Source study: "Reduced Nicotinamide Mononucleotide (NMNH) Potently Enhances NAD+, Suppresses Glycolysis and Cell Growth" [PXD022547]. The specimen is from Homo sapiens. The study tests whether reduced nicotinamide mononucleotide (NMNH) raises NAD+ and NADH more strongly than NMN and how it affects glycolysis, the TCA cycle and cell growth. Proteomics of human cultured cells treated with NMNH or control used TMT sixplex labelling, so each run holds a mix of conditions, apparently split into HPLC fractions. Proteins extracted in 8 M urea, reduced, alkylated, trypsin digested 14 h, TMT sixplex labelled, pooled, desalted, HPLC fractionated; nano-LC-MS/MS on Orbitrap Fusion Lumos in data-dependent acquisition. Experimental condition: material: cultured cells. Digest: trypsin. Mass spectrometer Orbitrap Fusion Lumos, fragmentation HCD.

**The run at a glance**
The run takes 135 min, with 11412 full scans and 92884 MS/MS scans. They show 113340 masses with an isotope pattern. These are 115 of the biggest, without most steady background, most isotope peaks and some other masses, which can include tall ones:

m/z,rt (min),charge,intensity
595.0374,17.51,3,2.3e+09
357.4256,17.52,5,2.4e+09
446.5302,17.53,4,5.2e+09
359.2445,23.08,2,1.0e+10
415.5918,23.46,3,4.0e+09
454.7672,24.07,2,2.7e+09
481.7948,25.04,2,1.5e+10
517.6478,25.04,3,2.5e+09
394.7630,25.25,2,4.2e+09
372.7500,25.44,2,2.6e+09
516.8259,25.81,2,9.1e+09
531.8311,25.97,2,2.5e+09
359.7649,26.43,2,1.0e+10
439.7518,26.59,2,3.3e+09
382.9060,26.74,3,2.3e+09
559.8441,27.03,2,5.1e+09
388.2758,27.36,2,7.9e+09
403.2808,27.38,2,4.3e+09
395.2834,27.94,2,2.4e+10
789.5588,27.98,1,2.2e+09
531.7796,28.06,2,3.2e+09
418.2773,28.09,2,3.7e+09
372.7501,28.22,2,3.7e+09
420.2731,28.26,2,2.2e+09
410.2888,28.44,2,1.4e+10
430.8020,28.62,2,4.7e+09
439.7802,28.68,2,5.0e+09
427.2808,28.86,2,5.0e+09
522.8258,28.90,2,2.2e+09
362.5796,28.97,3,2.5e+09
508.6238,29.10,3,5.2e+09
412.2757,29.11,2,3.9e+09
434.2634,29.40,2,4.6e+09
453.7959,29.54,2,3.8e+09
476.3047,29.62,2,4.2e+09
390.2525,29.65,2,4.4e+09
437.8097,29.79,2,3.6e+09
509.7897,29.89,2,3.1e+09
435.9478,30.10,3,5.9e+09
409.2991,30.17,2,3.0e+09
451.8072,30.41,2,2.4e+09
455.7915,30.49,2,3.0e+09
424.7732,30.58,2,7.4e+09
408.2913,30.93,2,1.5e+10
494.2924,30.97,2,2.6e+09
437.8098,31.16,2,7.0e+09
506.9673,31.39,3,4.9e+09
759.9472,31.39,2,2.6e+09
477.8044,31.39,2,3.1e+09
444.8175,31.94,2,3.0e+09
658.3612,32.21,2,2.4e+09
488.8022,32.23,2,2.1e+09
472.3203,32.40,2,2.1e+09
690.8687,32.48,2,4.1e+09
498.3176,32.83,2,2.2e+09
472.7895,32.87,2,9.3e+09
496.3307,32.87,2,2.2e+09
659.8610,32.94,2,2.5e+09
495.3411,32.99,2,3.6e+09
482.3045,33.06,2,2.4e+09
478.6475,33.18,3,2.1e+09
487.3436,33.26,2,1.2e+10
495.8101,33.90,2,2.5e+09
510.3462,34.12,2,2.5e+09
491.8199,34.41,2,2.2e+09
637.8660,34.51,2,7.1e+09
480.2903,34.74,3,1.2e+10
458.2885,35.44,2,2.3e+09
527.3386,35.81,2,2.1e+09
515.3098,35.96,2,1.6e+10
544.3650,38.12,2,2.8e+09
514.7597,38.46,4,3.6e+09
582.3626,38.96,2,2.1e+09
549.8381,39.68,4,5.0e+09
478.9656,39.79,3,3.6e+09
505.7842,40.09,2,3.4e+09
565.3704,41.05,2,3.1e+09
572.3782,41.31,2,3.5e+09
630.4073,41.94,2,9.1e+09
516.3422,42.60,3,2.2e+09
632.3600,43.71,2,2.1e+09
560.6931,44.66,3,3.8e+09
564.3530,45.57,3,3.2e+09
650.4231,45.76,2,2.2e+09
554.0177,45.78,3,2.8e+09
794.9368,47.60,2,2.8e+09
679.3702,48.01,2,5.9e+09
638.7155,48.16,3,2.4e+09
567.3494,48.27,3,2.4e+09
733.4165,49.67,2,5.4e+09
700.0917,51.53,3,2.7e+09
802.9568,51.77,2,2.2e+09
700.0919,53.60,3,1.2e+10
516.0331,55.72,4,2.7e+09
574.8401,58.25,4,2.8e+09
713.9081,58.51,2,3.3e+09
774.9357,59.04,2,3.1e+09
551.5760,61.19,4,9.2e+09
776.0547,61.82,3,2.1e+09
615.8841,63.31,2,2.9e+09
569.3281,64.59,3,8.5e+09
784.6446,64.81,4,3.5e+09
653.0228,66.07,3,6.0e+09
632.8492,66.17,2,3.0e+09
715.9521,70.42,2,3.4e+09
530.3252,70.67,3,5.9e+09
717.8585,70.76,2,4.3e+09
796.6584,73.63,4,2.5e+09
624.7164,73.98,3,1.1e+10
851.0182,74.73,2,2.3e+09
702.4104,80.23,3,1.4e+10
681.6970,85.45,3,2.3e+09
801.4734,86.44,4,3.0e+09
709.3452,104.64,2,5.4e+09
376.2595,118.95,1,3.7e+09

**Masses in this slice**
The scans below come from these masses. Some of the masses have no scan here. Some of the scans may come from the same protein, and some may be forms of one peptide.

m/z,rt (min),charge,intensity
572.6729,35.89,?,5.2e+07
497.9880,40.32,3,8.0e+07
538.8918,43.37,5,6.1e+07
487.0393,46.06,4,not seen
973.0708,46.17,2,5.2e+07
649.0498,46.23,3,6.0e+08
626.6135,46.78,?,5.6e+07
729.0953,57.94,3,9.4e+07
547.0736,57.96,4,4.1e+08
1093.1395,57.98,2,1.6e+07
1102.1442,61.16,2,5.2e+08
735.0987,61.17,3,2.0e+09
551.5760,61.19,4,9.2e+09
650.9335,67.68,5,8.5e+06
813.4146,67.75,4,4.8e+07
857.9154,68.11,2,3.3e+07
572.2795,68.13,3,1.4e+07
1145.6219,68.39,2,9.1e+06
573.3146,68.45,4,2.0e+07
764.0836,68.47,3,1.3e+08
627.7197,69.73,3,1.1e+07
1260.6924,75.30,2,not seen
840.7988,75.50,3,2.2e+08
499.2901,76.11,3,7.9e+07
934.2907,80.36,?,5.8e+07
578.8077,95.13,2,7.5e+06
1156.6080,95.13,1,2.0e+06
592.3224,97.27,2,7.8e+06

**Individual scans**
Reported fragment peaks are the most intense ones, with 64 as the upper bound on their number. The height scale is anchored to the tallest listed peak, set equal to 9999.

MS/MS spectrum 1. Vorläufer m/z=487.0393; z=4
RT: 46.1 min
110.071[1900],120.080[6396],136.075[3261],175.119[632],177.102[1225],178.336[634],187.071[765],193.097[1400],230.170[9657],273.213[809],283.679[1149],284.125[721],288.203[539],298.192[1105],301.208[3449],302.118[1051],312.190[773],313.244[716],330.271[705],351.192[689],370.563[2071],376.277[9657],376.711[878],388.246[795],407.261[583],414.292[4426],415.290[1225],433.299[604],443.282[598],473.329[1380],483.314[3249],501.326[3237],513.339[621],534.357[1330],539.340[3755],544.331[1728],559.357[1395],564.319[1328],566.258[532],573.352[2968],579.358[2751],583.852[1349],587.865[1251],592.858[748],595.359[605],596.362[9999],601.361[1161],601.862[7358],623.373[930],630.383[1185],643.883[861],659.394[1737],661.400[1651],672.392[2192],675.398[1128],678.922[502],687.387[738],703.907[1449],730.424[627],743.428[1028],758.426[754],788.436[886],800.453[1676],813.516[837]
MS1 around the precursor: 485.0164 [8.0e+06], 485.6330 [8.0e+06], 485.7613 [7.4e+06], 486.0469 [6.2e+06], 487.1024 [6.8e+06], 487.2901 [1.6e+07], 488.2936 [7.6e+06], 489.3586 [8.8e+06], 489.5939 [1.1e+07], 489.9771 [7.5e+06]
Candidates, best first:
1) (+229.16)-ALSTGEK(+229.16)GFGYK(+229.16), probability 0.99
Assigned peaks:
596.362 → y3
230.170 → intact tag
376.277 → y1
601.862 → b8^2
120.080 → imm F
414.292 → b2
539.340 → y2
301.208 → b1
136.075 → imm Y
483.314 → b3-18
501.326 → b3
573.352 → b7^2
579.358 → y6^2
672.392 → y8^2
659.394 → b5
544.331 → int GEK(+229.16)
800.453 → y5
703.907 → b10^2
473.329 → a3
415.290 → int K(+229.16)G
675.398 → b9^2
743.428 → y4
788.436 → b6
643.883 → y7^2
273.213 → a1
187.071 → int GE
592.858 → b8-18^2

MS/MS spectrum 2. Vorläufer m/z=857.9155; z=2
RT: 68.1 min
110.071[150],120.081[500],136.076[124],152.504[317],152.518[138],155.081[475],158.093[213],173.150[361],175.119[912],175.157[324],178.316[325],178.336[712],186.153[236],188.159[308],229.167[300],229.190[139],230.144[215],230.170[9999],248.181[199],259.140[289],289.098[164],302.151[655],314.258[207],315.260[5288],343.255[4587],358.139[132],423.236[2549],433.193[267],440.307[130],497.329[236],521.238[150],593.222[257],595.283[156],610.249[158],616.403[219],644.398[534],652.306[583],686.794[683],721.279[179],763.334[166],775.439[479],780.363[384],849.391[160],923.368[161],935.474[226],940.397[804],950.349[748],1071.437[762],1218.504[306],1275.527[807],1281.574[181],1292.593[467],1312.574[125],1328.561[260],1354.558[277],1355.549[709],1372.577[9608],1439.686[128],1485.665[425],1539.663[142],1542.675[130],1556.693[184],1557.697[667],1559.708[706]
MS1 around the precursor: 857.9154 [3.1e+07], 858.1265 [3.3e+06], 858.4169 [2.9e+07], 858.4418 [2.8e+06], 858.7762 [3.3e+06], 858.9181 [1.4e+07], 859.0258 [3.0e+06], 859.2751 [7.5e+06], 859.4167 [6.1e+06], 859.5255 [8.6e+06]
Candidates, best first:
1) (+229.16)-IPGFMC(+57.02)QGGDFTR, probability 0.99
Assigned peaks:
230.170 → intact tag
1372.577 → y12
315.260 → a1
343.255 → b1
423.236 → y3
175.119 → y1
1275.527 → y11
940.397 → y8
1071.437 → y9
1355.549 → y12-17
686.794 → y12^2
302.151 → int PGF
652.306 → y6
644.398 → b4
120.081 → imm F
775.439 → b5
155.081 → int PG
1292.593 → b10
780.363 → y7
1218.504 → y10
259.140 → y2-17
1354.558 → y12-18
433.193 → int PGFM
593.222 → int PGFMC(+57.02)
497.329 → b3
935.474 → b6
616.403 → a4
158.093 → y1-17
721.279 → int PGFMC(+57.02)Q
763.334 → y7-17
289.098 → int C(+57.02)Q
923.368 → y8-17
595.283 → y5
521.238 → y4-17
358.139 → int QGGD
440.307 → b2

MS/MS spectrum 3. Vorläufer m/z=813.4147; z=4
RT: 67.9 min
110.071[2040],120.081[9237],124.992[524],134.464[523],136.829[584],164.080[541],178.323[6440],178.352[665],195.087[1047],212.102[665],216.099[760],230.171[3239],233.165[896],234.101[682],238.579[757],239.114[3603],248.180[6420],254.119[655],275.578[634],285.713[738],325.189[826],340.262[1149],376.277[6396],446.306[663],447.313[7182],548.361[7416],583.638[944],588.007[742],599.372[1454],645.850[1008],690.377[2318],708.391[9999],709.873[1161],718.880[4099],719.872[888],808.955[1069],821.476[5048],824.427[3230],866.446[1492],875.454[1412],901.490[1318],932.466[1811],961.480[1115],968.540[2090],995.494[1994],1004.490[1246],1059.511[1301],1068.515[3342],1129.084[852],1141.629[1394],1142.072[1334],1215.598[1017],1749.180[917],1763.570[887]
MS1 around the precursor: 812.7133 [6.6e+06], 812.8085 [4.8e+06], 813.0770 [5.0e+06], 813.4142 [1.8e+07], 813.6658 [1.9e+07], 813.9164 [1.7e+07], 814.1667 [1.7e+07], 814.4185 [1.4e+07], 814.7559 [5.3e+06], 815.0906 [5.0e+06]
Candidates, best first:
1) (+229.16)-HTGPGILSMANAGPNTN(+0.98)GSQFFIC(+57.02)TAK(+229.16), probability 0.75
Assigned peaks:
708.391 → y4
120.081 → imm F
548.361 → y3
447.313 → y2
376.277 → y1
821.476 → y5
718.880 → b13^2
1068.515 → b20^2
230.171 → intact tag
824.427 → b15^2
690.377 → b12^2
968.540 → y6
110.071 → imm H
995.494 → b19-18^2
932.466 → b17^2
866.446 → b16-17^2
1059.511 → b20-18^2
1004.490 → b19^2
709.873 → b13-18^2
1215.598 → b22^2
645.850 → b11-18^2
325.189 → int GPGI
216.099 → int NT
212.102 → int PN

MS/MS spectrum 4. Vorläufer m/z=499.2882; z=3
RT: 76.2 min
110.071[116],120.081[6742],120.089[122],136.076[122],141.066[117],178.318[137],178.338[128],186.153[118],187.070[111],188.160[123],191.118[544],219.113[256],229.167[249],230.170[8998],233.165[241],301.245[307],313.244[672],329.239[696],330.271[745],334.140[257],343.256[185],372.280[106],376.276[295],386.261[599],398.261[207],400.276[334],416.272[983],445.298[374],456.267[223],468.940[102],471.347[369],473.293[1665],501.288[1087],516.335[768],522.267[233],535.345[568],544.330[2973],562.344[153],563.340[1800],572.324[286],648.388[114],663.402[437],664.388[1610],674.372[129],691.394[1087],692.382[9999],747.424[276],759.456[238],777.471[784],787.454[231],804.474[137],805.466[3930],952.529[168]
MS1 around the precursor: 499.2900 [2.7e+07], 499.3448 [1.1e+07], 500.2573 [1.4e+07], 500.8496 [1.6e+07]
Candidates, best first:
1) (+229.16)-VSFELFAD(-18.01)K(+229.16), probability 0.90
Assigned peaks:
692.382 → b4
230.170 → intact tag
120.081 → imm F
805.466 → b5
544.330 → y3
563.340 → b3
473.293 → y2
664.388 → a4
691.394 → y4
416.272 → b2
777.471 → a5
329.239 → b1
535.345 → a3
191.118 → int FA-28
301.245 → a1
376.276 → y1
219.113 → int FA
787.454 → b5-18
456.267 → y2-17
398.261 → b2-18
952.529 → b6
674.372 → b4-18

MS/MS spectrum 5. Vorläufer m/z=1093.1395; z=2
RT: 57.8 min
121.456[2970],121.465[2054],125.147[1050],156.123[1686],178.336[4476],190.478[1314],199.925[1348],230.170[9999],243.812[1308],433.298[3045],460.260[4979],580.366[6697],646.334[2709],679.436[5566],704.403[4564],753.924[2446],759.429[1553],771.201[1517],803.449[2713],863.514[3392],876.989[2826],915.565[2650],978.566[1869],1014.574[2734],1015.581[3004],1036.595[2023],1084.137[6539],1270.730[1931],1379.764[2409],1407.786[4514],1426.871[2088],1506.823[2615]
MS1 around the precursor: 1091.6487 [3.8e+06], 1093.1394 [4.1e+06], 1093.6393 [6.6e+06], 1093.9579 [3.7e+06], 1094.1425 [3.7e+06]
Candidates, best first:
1) (+229.16)-TEWLD(-18.01)GK(+229.16)HVVFGK(+229.16), probability 0.90
Assigned peaks:
230.170 → intact tag
580.366 → y3
1084.137 → parent-18^2
679.436 → y4
460.260 → b2
704.403 → b8^2
1407.786 → b8
863.514 → y11^2
433.298 → y2
876.989 → b11^2
803.449 → b10^2
646.334 → b3
915.565 → y6
1506.823 → b9
753.924 → b9^2
1426.871 → y9
1270.730 → b7
759.429 → b4

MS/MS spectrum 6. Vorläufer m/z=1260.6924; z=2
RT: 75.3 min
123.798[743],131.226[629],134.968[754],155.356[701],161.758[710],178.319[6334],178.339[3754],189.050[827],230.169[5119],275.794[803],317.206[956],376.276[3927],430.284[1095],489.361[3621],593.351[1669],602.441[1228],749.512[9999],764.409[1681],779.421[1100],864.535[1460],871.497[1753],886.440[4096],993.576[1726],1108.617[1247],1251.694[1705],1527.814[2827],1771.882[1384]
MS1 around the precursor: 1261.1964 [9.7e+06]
Candidates, best first:
1) (+229.16)-SIYGEK(+229.16)FEDEN(+0.98)FILK(+229.16), probability 0.99
Assigned peaks:
749.512 → y4
230.169 → intact tag
886.440 → b11^2
376.276 → y1
489.361 → y2
1527.814 → b9
871.497 → y10^2
993.576 → y6
1251.694 → parent-18^2
764.409 → b9^2
593.351 → b3
864.535 → y5
1771.882 → b11
1108.617 → y7
602.441 → y3
779.421 → b5
430.284 → b2
317.206 → b1

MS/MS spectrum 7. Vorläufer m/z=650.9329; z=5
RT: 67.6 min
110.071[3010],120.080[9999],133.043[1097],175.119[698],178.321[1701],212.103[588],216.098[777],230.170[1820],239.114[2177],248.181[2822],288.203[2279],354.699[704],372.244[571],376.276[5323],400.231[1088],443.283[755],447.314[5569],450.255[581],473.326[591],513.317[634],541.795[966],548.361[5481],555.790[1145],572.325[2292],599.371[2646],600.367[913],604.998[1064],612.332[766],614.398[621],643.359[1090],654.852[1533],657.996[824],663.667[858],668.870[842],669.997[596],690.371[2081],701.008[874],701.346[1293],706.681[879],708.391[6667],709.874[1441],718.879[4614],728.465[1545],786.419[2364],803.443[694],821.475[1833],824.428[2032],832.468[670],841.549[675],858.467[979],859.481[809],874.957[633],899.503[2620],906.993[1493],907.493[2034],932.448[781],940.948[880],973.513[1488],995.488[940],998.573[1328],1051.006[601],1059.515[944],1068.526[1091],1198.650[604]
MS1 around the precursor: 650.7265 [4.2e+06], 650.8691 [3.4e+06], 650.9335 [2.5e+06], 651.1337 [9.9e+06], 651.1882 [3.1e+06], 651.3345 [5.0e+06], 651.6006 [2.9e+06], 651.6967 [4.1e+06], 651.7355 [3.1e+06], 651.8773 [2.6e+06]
Candidates, best first:
1) (+229.16)-HTGPGILSMANAGPNTN(+0.98)GSQFFIC(+57.02)TAK(+229.16), probability 0.80
Assigned peaks:
120.080 → imm F
708.391 → y4
447.314 → y2
548.361 → y3
376.276 → y1
718.879 → b13^2
110.071 → imm H
690.371 → b12^2
824.428 → b15^2
821.475 → y5
230.170 → intact tag
654.852 → b11^2
709.874 → b13-18^2
133.043 → imm C(cam)
1068.526 → b20^2
1059.515 → b20-18^2
995.488 → b19-18^2
216.098 → int NT
354.699 → y4^2
874.957 → b16^2
212.103 → int PN

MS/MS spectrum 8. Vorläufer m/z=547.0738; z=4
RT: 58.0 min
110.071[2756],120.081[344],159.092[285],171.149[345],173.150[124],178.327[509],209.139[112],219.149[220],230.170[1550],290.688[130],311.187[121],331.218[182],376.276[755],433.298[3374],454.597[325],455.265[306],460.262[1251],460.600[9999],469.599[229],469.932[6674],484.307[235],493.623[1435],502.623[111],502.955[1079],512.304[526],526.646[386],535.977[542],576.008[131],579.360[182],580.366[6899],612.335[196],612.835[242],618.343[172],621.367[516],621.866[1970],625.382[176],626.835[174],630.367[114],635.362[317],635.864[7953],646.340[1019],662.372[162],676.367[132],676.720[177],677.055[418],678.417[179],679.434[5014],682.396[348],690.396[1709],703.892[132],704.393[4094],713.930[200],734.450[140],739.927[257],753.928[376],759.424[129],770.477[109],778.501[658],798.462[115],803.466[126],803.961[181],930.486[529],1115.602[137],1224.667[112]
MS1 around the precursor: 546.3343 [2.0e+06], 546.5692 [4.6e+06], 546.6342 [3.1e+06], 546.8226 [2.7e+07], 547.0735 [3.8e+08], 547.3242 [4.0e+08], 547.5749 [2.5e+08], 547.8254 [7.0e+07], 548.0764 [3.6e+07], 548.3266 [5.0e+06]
Same neutral mass as scan 5, at another charge and at about the same time. Recurring here: that scan's b3, b4, b8^2, b9^2, b10^2, y2, y3 and y4.
Candidates, best first:
1) (+229.16)-TEWLD(-18.01)GK(+229.16)HVVFGK(+229.16), probability 0.90
Assigned peaks:
635.864 → b7^2
580.366 → y3
469.932 → b8^3
679.434 → y4
704.393 → b8^2
433.298 → y2
110.071 → imm H
230.170 → intact tag
460.262 → b2
502.955 → b9^3
646.340 → b3
376.276 → y1
778.501 → y5
535.977 → b10^3
512.304 → int D(-18.01)GK(+229.16)
753.928 → b9^2
120.081 → imm F
159.092 → imm W
713.930 → y9^2
331.218 → b1
803.961 → b10^2 M+1
618.343 → a3
576.008 → y11^3
290.688 → y3^2
759.424 → b4
803.466 → b10^2
770.477 → y10^2

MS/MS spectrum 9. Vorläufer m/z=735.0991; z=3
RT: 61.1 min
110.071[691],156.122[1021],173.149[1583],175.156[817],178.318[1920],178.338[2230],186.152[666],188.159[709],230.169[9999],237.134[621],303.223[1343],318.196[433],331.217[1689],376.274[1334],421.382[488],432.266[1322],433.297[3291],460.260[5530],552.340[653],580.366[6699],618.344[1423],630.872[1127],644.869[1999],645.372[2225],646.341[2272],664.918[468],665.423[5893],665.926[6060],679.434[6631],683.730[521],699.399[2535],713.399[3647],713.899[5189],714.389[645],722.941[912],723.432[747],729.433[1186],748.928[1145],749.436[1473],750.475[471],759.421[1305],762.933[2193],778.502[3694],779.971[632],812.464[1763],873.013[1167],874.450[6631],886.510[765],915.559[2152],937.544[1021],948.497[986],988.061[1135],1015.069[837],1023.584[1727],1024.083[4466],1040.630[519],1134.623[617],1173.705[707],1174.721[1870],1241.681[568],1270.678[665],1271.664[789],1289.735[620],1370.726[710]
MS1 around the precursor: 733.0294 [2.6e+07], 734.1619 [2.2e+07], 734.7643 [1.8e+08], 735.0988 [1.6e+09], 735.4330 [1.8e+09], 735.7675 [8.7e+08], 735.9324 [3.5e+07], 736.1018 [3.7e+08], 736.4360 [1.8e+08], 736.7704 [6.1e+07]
Relative to scan 8, this peptide measures about 18.01 Da heavier. Recurring here: scan 8's b2, b3, b4, y1, y2, y3, y4 and y5. Moved by the same mass, divided by the ion's charge: that scan's b7^2 to 644.869, b8^2 to 713.399, b9^2 to 762.933, b10^2 to 812.464, y9^2 to 722.941.
Candidates, best first:
1) (+229.16)-TEWLDGK(+229.16)HVVFGK(+229.16), probability 0.99
Assigned peaks:
230.169 → intact tag
580.366 → y3
679.434 → y4
874.450 → b5
665.926 → y8^2 M+1
665.423 → y8^2
460.260 → b2
713.899 → b8^2 M+1
778.502 → y5
713.399 → b8^2
433.297 → y2
646.341 → b3
645.372 → b7^2 M+1
762.933 → b9^2
915.559 → y6
644.869 → b7^2
812.464 → b10^2
331.217 → b1
618.344 → a3
303.223 → a1
376.274 → y1
432.266 → a2
759.421 → b4
722.941 → y9^2
110.071 → imm H
237.134 → int HV

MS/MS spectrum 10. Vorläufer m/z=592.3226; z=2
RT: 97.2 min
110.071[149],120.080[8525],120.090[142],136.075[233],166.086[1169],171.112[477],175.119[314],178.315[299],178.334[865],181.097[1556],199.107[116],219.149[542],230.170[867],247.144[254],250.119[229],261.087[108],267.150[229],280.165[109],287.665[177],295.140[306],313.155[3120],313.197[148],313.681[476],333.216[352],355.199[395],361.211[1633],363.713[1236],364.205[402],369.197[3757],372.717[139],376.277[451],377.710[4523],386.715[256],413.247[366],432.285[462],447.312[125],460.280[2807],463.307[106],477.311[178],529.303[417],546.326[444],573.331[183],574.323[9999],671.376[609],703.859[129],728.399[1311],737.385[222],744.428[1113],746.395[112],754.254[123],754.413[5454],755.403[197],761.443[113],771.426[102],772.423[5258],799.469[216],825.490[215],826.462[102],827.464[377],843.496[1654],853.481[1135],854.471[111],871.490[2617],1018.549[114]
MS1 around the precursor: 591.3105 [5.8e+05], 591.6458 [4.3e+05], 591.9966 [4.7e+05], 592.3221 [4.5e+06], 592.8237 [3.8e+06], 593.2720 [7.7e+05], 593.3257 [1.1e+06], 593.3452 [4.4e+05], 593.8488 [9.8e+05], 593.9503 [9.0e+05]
Candidates, best first:
1) (+229.16)-MVNPTVFF, probability 0.99
Assigned peaks:
574.323 → b3
120.080 → imm F
754.413 → b5-18
772.423 → b5
313.155 → y2
460.280 → b2
871.490 → b6
843.496 → a6
361.211 → b1
181.097 → int PT-18
166.086 → y1
853.481 → b6-18
744.428 → a5
230.170 → intact tag
671.376 → b4
219.149 → int VF-28
171.112 → int PT-28
432.285 → a2
546.326 → a3
333.216 → a1
247.144 → int VF
755.403 → b5-17
199.107 → int PT
854.471 → b6-17

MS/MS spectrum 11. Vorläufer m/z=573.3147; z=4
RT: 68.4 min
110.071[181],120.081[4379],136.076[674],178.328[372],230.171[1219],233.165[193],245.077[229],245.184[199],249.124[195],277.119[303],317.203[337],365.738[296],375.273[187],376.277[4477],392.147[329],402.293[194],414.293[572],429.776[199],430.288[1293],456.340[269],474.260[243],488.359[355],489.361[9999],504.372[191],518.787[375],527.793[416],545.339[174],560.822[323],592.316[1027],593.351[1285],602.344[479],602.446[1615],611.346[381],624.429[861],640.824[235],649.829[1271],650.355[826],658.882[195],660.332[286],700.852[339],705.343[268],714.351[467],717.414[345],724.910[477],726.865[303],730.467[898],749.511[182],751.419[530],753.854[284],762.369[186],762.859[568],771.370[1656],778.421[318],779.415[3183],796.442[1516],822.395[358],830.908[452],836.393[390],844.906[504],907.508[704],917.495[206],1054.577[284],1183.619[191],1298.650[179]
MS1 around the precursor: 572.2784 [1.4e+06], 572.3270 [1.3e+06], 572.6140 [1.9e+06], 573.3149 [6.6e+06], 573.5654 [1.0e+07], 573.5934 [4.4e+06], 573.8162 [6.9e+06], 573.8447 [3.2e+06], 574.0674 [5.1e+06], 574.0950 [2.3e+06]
Compared with scan 6, the neutral mass is about 230.14 Da lighter. Shared peaks include scan 6's y1, y2, y3 and y4. Shifted by that mass, divided by the ion's charge: scan 6's b11^2 to 771.370.
Candidates, best first:
1) SIYGEK(+229.16)FEDENFILK(+229.16), probability 0.99
Assigned peaks:
489.361 → y2
376.277 → y1
120.081 → imm F
771.370 → b11^2
602.446 → y3
649.829 → b9^2
230.171 → intact tag
592.316 → b8^2
907.508 → b6
136.076 → imm Y
762.859 → b11-17^2
844.906 → b12^2
714.351 → b10^2
527.793 → b7^2
836.393 → b12-17^2
518.787 → b7-18^2
392.147 → int FED
277.119 → int FE
1054.577 → b7
705.343 → b10-18^2
640.824 → b9-18^2
245.077 → int ED
245.184 → y2^2
249.124 → int FE-28
1183.619 → b8
762.369 → b11-18^2
749.511 → y4
1298.650 → b9

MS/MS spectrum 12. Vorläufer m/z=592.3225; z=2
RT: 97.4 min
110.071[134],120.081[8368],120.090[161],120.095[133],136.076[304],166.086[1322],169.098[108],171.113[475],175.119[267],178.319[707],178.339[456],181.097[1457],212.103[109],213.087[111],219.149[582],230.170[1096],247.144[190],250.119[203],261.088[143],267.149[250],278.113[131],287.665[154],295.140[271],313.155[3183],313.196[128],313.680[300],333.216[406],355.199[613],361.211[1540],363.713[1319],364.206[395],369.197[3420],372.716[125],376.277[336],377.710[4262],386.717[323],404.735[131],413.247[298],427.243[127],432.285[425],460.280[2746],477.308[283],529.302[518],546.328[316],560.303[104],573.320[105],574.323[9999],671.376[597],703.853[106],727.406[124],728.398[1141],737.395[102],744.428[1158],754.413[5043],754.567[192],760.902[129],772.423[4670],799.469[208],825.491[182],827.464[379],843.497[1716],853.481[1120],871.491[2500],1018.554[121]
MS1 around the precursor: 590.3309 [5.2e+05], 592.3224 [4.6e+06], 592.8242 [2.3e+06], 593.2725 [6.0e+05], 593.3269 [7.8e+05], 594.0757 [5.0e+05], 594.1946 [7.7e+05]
The same precursor as scan 10 and at about the same time. Shared peaks include scan 10's b1, b2, b3, b4, b5, b6, y1 and y2.
Candidates, best first:
1) (+229.16)-MVNPTVFF, probability 0.99
Assigned peaks:
574.323 → b3
120.081 → imm F
754.413 → b5-18
772.423 → b5
313.155 → y2
460.280 → b2
871.491 → b6
843.497 → a6
361.211 → b1
166.086 → y1
744.428 → a5
853.481 → b6-18
230.170 → intact tag
671.376 → b4
219.149 → int VF-28
432.285 → a2
333.216 → a1
546.328 → a3
247.144 → int VF
1018.554 → b7
212.103 → int NP

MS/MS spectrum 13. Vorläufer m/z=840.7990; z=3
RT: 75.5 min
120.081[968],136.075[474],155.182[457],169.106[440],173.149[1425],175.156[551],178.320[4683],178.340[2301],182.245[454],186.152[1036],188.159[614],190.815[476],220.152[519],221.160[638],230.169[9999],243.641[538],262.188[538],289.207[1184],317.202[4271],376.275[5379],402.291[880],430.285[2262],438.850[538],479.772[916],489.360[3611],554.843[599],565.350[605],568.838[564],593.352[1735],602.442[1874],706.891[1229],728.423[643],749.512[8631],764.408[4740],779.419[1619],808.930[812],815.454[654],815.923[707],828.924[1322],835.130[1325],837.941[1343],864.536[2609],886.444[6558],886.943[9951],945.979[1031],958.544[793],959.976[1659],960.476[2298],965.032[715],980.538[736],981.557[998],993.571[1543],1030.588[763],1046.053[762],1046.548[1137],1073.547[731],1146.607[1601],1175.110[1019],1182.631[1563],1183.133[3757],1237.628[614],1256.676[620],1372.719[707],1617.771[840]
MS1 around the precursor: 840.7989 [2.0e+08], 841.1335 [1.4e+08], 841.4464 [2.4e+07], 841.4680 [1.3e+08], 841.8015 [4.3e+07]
The same neutral mass as scan 6, in a different charge state and at about the same time. Recurring here: that scan's b9^2, b11^2, y1, y2, y3, y4, y5 and y6.
Candidates, best first:
1) (+229.16)-SIYGEK(+229.16)FEDEN(+0.98)FILK(+229.16), probability 0.99
Assigned peaks:
230.169 → intact tag
886.943 → b11^2 M+1
749.512 → y4
886.444 → b11^2
376.275 → y1
764.408 → b9^2
317.202 → b1
489.360 → y2
864.536 → y5
960.476 → b12^2 M+1
430.285 → b2
602.442 → y3
593.352 → b3
959.976 → b12^2
779.419 → b5
993.571 → y6
835.130 → parent-17^3
828.924 → b10^2
706.891 → b8^2
289.207 → a1
1046.548 → y13^2 M+1
120.081 → imm F
402.291 → a2
1046.053 → y13^2
565.350 → a3
568.838 → b6^2
136.075 → imm Y

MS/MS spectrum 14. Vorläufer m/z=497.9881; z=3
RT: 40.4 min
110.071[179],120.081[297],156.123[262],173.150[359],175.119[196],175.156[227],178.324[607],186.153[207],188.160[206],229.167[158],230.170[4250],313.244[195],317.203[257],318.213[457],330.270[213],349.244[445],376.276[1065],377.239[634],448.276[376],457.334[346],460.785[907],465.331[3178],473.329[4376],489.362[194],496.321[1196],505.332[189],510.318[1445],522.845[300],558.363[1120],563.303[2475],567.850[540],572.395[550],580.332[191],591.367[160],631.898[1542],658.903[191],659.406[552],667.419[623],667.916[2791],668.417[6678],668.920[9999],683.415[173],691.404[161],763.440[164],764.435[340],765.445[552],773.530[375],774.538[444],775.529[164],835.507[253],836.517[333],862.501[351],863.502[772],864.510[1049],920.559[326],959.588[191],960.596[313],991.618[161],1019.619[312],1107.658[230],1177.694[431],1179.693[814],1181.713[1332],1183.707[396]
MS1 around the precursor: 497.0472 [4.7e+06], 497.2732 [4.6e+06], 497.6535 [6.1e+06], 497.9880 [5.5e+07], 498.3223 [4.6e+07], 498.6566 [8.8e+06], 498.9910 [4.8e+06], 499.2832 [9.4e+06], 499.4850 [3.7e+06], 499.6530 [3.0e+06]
Candidates, best first:
1) (+229.16)-FADK(+229.16)VPK(+229.16), probability 0.99
Assigned peaks:
473.329 → y2
230.170 → intact tag
465.331 → y4^2
563.303 → b3
510.318 → b5^2
558.363 → y6^2
376.276 → y1
460.785 → b4^2
377.239 → b1
572.395 → y3
349.244 → a1
448.276 → b2
920.559 → b4
522.845 → y5^2
120.081 → imm F

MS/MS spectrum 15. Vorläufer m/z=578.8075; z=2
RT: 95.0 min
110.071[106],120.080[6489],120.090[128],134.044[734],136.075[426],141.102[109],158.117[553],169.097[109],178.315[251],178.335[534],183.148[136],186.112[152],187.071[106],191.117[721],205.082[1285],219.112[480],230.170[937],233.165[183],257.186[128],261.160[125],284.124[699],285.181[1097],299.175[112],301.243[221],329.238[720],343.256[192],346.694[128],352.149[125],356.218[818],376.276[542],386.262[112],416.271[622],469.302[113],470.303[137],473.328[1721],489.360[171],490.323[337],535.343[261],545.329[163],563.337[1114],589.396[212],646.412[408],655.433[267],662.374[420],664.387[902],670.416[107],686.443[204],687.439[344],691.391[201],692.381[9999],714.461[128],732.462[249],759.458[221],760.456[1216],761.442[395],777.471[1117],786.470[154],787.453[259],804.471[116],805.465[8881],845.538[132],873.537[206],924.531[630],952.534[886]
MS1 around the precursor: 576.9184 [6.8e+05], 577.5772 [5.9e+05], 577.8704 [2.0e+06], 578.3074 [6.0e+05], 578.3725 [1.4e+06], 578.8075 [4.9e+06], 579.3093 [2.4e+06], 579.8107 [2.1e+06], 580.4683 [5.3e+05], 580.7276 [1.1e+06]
Compared with scan 4, this peptide measures about 339.24 Da lighter. Shared peaks include scan 4's b1, b2, b3, b4, b5 and b6. Moved by the same mass: scan 4's y3 to 205.082 (y2 here), y4 to 352.149 (y3 here).
Candidates, best first:
1) (+229.16)-VSFELFAD, probability 0.99
Assigned peaks:
692.381 → b4
805.465 → b5
120.080 → imm F
205.082 → y2
777.471 → a5
563.337 → b3
230.170 → intact tag
664.387 → a4
952.534 → b6
134.044 → y1
191.117 → int FA-28
329.238 → b1
416.271 → b2
219.112 → int FA
535.343 → a3
787.453 → b5-18
301.243 → a1
233.165 → int LF-28
545.329 → b3-18
261.160 → int LF
352.149 → y3
187.071 → y2-18

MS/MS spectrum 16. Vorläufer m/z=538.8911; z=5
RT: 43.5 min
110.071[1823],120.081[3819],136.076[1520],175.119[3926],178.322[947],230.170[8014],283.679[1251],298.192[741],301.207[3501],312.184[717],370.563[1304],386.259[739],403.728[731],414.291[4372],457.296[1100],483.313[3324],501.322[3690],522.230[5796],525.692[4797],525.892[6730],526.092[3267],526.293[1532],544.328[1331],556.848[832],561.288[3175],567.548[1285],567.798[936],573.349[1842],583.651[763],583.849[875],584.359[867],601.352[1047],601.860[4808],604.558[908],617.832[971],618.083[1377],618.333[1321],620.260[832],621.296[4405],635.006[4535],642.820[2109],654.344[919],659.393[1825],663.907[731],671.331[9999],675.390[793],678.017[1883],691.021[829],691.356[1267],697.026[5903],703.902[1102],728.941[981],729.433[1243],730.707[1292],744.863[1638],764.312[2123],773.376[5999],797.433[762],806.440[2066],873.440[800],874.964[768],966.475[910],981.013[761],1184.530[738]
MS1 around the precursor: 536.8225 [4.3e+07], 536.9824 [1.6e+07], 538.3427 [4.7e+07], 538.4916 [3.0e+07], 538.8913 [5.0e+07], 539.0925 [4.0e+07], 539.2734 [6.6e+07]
Candidates, best first: unknown

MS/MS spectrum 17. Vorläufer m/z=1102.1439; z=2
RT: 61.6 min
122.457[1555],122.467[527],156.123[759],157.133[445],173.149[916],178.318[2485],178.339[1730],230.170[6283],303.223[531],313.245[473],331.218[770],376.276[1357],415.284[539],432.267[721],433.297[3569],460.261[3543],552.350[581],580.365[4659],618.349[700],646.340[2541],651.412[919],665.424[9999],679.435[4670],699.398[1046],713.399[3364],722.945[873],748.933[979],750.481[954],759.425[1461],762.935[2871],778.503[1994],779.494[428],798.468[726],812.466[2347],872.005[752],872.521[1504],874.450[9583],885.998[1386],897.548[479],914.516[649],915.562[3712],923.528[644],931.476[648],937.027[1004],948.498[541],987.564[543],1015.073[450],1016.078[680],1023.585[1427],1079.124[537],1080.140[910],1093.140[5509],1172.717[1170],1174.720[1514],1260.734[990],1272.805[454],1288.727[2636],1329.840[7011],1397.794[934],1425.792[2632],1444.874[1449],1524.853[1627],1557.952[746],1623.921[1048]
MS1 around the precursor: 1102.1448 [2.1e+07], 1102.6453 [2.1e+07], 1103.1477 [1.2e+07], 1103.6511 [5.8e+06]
Same neutral mass as scan 9, at another charge. The peaks in common include that scan's y1, y2, y3, y4, y5, y6, y8^2 and y9^2.
Candidates, best first:
1) (+229.16)-TEWLDGK(+229.16)HVVFGK(+229.16), probability 0.99
Assigned peaks:
665.424 → y8^2
874.450 → b5
1329.840 → y8
230.170 → intact tag
1093.140 → parent-18^2
679.435 → y4
580.365 → y3
915.562 → y6
433.297 → y2
460.261 → b2
713.399 → b8^2
762.935 → b9^2
1288.727 → b7
1425.792 → b8
646.340 → b3
812.466 → b10^2
778.503 → y5
1524.853 → b9
872.521 → y11^2
759.425 → b4
1444.874 → y9
885.998 → b11^2
376.276 → y1
1623.921 → b10
1260.734 → a7
1397.794 → a8
651.412 → int GK(+229.16)HV
722.945 → y9^2
331.218 → b1
1557.952 → y10
432.267 → a2
618.349 → a3
914.516 → b12^2
931.476 → b6
415.284 → y2-18
303.223 → a1

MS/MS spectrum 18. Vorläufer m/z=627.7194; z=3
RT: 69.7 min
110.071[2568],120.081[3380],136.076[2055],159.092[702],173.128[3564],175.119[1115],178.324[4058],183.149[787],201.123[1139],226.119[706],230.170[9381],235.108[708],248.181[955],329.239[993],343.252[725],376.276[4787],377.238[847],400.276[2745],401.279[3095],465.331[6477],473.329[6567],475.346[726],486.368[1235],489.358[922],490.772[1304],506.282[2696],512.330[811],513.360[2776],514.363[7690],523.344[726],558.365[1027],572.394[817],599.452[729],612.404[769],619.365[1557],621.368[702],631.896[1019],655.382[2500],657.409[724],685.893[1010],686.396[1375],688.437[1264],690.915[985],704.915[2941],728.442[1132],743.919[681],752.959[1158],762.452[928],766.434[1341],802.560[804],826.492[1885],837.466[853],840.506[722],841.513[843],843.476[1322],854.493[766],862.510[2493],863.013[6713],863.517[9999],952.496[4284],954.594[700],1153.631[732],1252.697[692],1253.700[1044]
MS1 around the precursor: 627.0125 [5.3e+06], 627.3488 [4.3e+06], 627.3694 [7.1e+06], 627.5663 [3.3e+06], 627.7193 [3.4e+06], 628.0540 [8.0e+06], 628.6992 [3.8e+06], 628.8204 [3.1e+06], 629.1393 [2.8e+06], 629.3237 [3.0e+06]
Relative to scan 14, this peptide measures about 389.19 Da heavier. Recurring here: that scan's b1, y1, y2, y3, y4^2 and y6^2. Moved by the same mass, divided by the ion's charge: that scan's b2 to 837.466 (b5 here), b3 to 952.496 (b6 here), b4^2 to 655.382 (b7^2 here), b5^2 to 704.915 (b8^2 here).
Candidates, best first:
1) (+229.16)-FELFADK(+229.16)VPK(+229.16), probability 0.99
Assigned peaks:
230.170 → intact tag
473.329 → y2
465.331 → y4^2
376.276 → y1
952.496 → b6
120.081 → imm F
704.915 → b8^2
506.282 → b2
655.382 → b7^2
619.365 → b3
766.434 → b4
688.437 → y8^2
752.959 → y9^2
558.365 → y6^2
631.896 → y7^2
837.466 → b5
377.238 → b1
572.394 → y3

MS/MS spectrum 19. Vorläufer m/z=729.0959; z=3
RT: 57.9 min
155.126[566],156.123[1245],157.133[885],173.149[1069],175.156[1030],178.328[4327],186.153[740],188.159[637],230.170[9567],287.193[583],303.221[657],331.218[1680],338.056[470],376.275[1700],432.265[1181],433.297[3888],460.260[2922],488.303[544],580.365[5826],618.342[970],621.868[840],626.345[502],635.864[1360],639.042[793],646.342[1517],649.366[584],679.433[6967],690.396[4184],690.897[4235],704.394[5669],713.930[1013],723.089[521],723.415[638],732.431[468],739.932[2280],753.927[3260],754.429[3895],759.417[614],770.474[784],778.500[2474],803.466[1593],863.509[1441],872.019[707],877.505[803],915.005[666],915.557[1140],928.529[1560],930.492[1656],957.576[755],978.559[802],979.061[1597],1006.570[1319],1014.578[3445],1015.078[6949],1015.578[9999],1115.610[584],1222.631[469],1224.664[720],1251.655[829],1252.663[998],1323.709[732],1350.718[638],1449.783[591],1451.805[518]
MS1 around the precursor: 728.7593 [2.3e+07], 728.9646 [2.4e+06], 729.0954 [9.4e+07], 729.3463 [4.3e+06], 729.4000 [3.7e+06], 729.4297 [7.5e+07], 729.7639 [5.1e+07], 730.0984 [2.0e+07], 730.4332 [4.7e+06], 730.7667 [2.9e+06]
The same neutral mass as scan 8, at another charge and at about the same time. The peaks in common include scan 8's b10^2, y1, y2, y3, y4, y5, y9^2 and y10^2.
Candidates, best first:
1) (+229.16)-TEWLD(-18.01)GK(+229.16)HVVFGK(+229.16), probability 0.90
Assigned peaks:
230.170 → intact tag
679.433 → y4
580.365 → y3
704.394 → b8^2
754.429 → b9^2 M+1
433.297 → y2
753.927 → b9^2
460.260 → b2
778.500 → y5
376.275 → y1
331.218 → b1
803.466 → b10^2
646.342 → b3
863.509 → y11^2
635.864 → b7^2
432.265 → a2
915.557 → y6
713.930 → y9^2
618.342 → a3
770.474 → y10^2
303.221 → a1
723.415 → parent-17^3
759.417 → b4
649.366 → int D(-18.01)GK(+229.16)H
723.089 → parent-18^3

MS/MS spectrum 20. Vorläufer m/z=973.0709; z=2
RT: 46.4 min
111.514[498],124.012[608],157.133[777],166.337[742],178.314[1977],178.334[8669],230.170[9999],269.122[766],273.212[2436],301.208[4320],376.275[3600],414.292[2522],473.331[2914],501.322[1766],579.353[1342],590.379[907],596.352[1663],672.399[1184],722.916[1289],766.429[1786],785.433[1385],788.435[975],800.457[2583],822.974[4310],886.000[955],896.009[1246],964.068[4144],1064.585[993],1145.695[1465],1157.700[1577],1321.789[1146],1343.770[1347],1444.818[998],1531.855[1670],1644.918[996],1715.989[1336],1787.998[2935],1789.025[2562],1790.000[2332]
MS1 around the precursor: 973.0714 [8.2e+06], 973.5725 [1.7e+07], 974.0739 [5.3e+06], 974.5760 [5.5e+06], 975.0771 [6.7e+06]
Same neutral mass as scan 1, at another charge and at about the same time. Recurring here: scan 1's b2, b3, b6, y1, y3, y5, y6^2 and y8^2.
Candidates, best first:
1) (+229.16)-ALSTGEK(+229.16)GFGYK(+229.16), probability 0.99
Assigned peaks:
230.170 → intact tag
301.208 → b1
822.974 → y11^2
964.068 → parent-18^2
376.275 → y1
473.331 → a3
800.457 → y5
414.292 → b2
273.212 → a1
766.429 → y10^2
501.322 → b3
1531.855 → y10
596.352 → y3
1157.700 → y6
1145.695 → b7
785.433 → b11^2
1343.770 → y8
579.353 → y6^2
722.916 → y9^2
672.399 → y8^2
1444.818 → y9
1644.918 → y11
788.435 → b6

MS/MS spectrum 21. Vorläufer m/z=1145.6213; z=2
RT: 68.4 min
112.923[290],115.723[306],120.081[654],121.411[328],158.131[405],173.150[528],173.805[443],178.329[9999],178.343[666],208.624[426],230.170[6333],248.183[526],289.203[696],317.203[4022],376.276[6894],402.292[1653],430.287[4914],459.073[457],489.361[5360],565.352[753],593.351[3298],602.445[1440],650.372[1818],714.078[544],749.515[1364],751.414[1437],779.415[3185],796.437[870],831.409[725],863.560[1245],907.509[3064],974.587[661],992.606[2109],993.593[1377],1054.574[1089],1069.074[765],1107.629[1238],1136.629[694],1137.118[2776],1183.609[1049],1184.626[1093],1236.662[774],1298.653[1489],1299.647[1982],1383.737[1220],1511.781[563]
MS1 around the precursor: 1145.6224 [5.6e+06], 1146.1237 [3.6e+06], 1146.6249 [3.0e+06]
Same neutral mass as scan 11, in a different charge state and at about the same time. Shared peaks include that scan's b6, b7, b9, y1, y2, y3 and y4.
Candidates, best first:
1) SIYGEK(+229.16)FEDENFILK(+229.16), probability 0.99
Assigned peaks:
376.276 → y1
230.170 → intact tag
489.361 → y2
907.509 → b6
1137.118 → parent-17^2
992.606 → y6
1299.647 → b9 M+1
1298.653 → b9
602.445 → y3
749.515 → y4
863.560 → y5
1107.629 → y7
1383.737 → y9
1054.574 → b7
1236.662 → y8
1136.629 → parent-18^2
974.587 → y6-18
120.081 → imm F

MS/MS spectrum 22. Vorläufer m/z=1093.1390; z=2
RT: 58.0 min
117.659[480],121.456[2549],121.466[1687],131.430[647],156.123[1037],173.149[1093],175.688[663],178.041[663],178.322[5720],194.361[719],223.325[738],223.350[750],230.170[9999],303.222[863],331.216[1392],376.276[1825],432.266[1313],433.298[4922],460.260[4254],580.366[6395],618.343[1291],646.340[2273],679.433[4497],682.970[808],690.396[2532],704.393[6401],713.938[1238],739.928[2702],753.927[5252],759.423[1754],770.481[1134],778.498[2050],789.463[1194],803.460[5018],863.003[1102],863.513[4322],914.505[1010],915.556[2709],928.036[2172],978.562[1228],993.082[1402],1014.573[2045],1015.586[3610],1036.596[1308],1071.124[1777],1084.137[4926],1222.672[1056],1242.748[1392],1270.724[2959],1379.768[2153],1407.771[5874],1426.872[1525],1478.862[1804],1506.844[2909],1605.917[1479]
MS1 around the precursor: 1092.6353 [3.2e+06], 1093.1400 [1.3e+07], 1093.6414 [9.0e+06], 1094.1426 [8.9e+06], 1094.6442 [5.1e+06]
Same precursor as scan 5 and at about the same time. The peaks in common include that scan's b9^2, b10^2, y2, y3, y4, y6, y9 and y11^2.
Candidates, best first:
1) (+229.16)-TEWLD(-18.01)GK(+229.16)HVVFGK(+229.16), probability 0.90
Assigned peaks:
230.170 → intact tag
704.393 → b8^2
580.366 → y3
1407.771 → b8
753.927 → b9^2
803.460 → b10^2
1084.137 → parent-18^2
433.298 → y2
679.433 → y4
863.513 → y11^2
460.260 → b2
1270.724 → b7
1506.844 → b9
915.556 → y6
646.340 → b3
928.036 → y12^2
778.498 → y5
376.276 → y1
759.423 → b4
1426.872 → y9
1605.917 → b10
331.216 → b1
432.266 → a2
618.343 → a3
713.938 → y9^2
770.481 → y10^2
303.222 → a1

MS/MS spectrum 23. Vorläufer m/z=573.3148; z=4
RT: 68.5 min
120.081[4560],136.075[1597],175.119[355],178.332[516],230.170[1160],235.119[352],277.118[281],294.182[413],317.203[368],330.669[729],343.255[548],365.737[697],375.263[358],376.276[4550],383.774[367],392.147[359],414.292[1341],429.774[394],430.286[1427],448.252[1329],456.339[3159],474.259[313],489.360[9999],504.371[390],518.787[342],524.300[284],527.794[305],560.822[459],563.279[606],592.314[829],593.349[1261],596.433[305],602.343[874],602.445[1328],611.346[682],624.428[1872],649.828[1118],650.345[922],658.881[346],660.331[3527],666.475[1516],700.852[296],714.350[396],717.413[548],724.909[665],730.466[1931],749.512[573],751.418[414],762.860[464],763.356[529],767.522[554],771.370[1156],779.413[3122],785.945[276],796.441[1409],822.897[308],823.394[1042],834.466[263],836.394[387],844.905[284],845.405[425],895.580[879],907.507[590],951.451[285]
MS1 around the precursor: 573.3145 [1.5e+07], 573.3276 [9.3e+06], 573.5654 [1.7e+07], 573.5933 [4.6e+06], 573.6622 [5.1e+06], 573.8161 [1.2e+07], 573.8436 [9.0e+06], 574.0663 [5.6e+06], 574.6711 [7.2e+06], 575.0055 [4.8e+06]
The same precursor as scan 11 and at about the same time. The peaks in common include scan 11's b9^2, b10^2, b11^2, b12^2, y1, y2, y3 and y4.
Candidates, best first:
1) SIYGEK(+229.16)FEDENFILK(+229.16), probability 0.99
Assigned peaks:
489.360 → y2
120.081 → imm F
376.276 → y1
136.075 → imm Y
602.445 → y3
230.170 → intact tag
771.370 → b11^2
649.828 → b9^2
592.314 → b8^2
907.507 → b6
749.512 → y4
763.356 → b11-17^2 M+1
762.860 → b11-17^2
845.405 → b12^2 M+1
714.350 → b10^2
836.394 → b12-17^2
392.147 → int FED
375.263 → y4^2
518.787 → b7-18^2
527.794 → b7^2
844.905 → b12^2
277.118 → int FE

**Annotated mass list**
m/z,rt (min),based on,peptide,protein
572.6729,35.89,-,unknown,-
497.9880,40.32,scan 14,(+229.16)-FADK(+229.16)VPK(+229.16),PPIA
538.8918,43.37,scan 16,unknown,-
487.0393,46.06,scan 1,(+229.16)-ALSTGEK(+229.16)GFGYK(+229.16),PPIA
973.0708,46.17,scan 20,(+229.16)-ALSTGEK(+229.16)GFGYK(+229.16),PPIA
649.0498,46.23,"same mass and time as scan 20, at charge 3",(+229.16)-ALSTGEK(+229.16)GFGYK(+229.16),PPIA
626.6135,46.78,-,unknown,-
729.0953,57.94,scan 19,(+229.16)-TEWLD(-18.01)GK(+229.16)HVVFGK(+229.16),PPIA
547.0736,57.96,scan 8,(+229.16)-TEWLD(-18.01)GK(+229.16)HVVFGK(+229.16),PPIA
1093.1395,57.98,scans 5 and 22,(+229.16)-TEWLD(-18.01)GK(+229.16)HVVFGK(+229.16),PPIA
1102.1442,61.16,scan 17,(+229.16)-TEWLDGK(+229.16)HVVFGK(+229.16),PPIA
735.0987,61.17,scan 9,(+229.16)-TEWLDGK(+229.16)HVVFGK(+229.16),PPIA
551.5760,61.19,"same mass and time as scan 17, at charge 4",(+229.16)-TEWLDGK(+229.16)HVVFGK(+229.16),PPIA
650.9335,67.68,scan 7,(+229.16)-HTGPGILSMANAGPNTN(+0.98)GSQFFIC(+57.02)TAK(+229.16) (uncertain),"PPIA, if the peptide is right"
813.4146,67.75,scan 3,(+229.16)-HTGPGILSMANAGPNTN(+0.98)GSQFFIC(+57.02)TAK(+229.16) (uncertain),"PPIA, if the peptide is right"
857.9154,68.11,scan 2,(+229.16)-IPGFMC(+57.02)QGGDFTR,PPIA (or a close relative)
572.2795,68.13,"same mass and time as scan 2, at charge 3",(+229.16)-IPGFMC(+57.02)QGGDFTR,PPIA (or a close relative)
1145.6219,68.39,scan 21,SIYGEK(+229.16)FEDENFILK(+229.16),PPIA
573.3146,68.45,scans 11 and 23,SIYGEK(+229.16)FEDENFILK(+229.16),PPIA
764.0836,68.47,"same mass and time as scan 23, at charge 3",SIYGEK(+229.16)FEDENFILK(+229.16),PPIA
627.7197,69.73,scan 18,(+229.16)-FELFADK(+229.16)VPK(+229.16),PPIA
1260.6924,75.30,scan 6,(+229.16)-SIYGEK(+229.16)FEDEN(+0.98)FILK(+229.16),PPIA
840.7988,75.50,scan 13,(+229.16)-SIYGEK(+229.16)FEDEN(+0.98)FILK(+229.16),PPIA
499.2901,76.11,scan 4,(+229.16)-VSFELFAD(-18.01)K(+229.16),PPIA
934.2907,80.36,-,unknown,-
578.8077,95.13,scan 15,(+229.16)-VSFELFAD,PPIA
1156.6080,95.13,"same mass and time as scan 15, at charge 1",(+229.16)-VSFELFAD,PPIA
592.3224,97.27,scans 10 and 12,(+229.16)-MVNPTVFF,PPIA

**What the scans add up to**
- Scans 1, 2, 4, 5, 6, 8, 9, 10, 11, 12, 13, 14, 15, 17, 18, 19, 20, 21, 22 and 23: 9 peptides of Peptidyl-prolyl cis-trans isomerase A (PPIA, P62937). These scans cover residues 1-8, 20-31, 38-49, 57-69, 77-91 and 119-131 of its 165 residues. 1 of the peptides could also come from a close relative. Scans 3 and 7 may belong here too.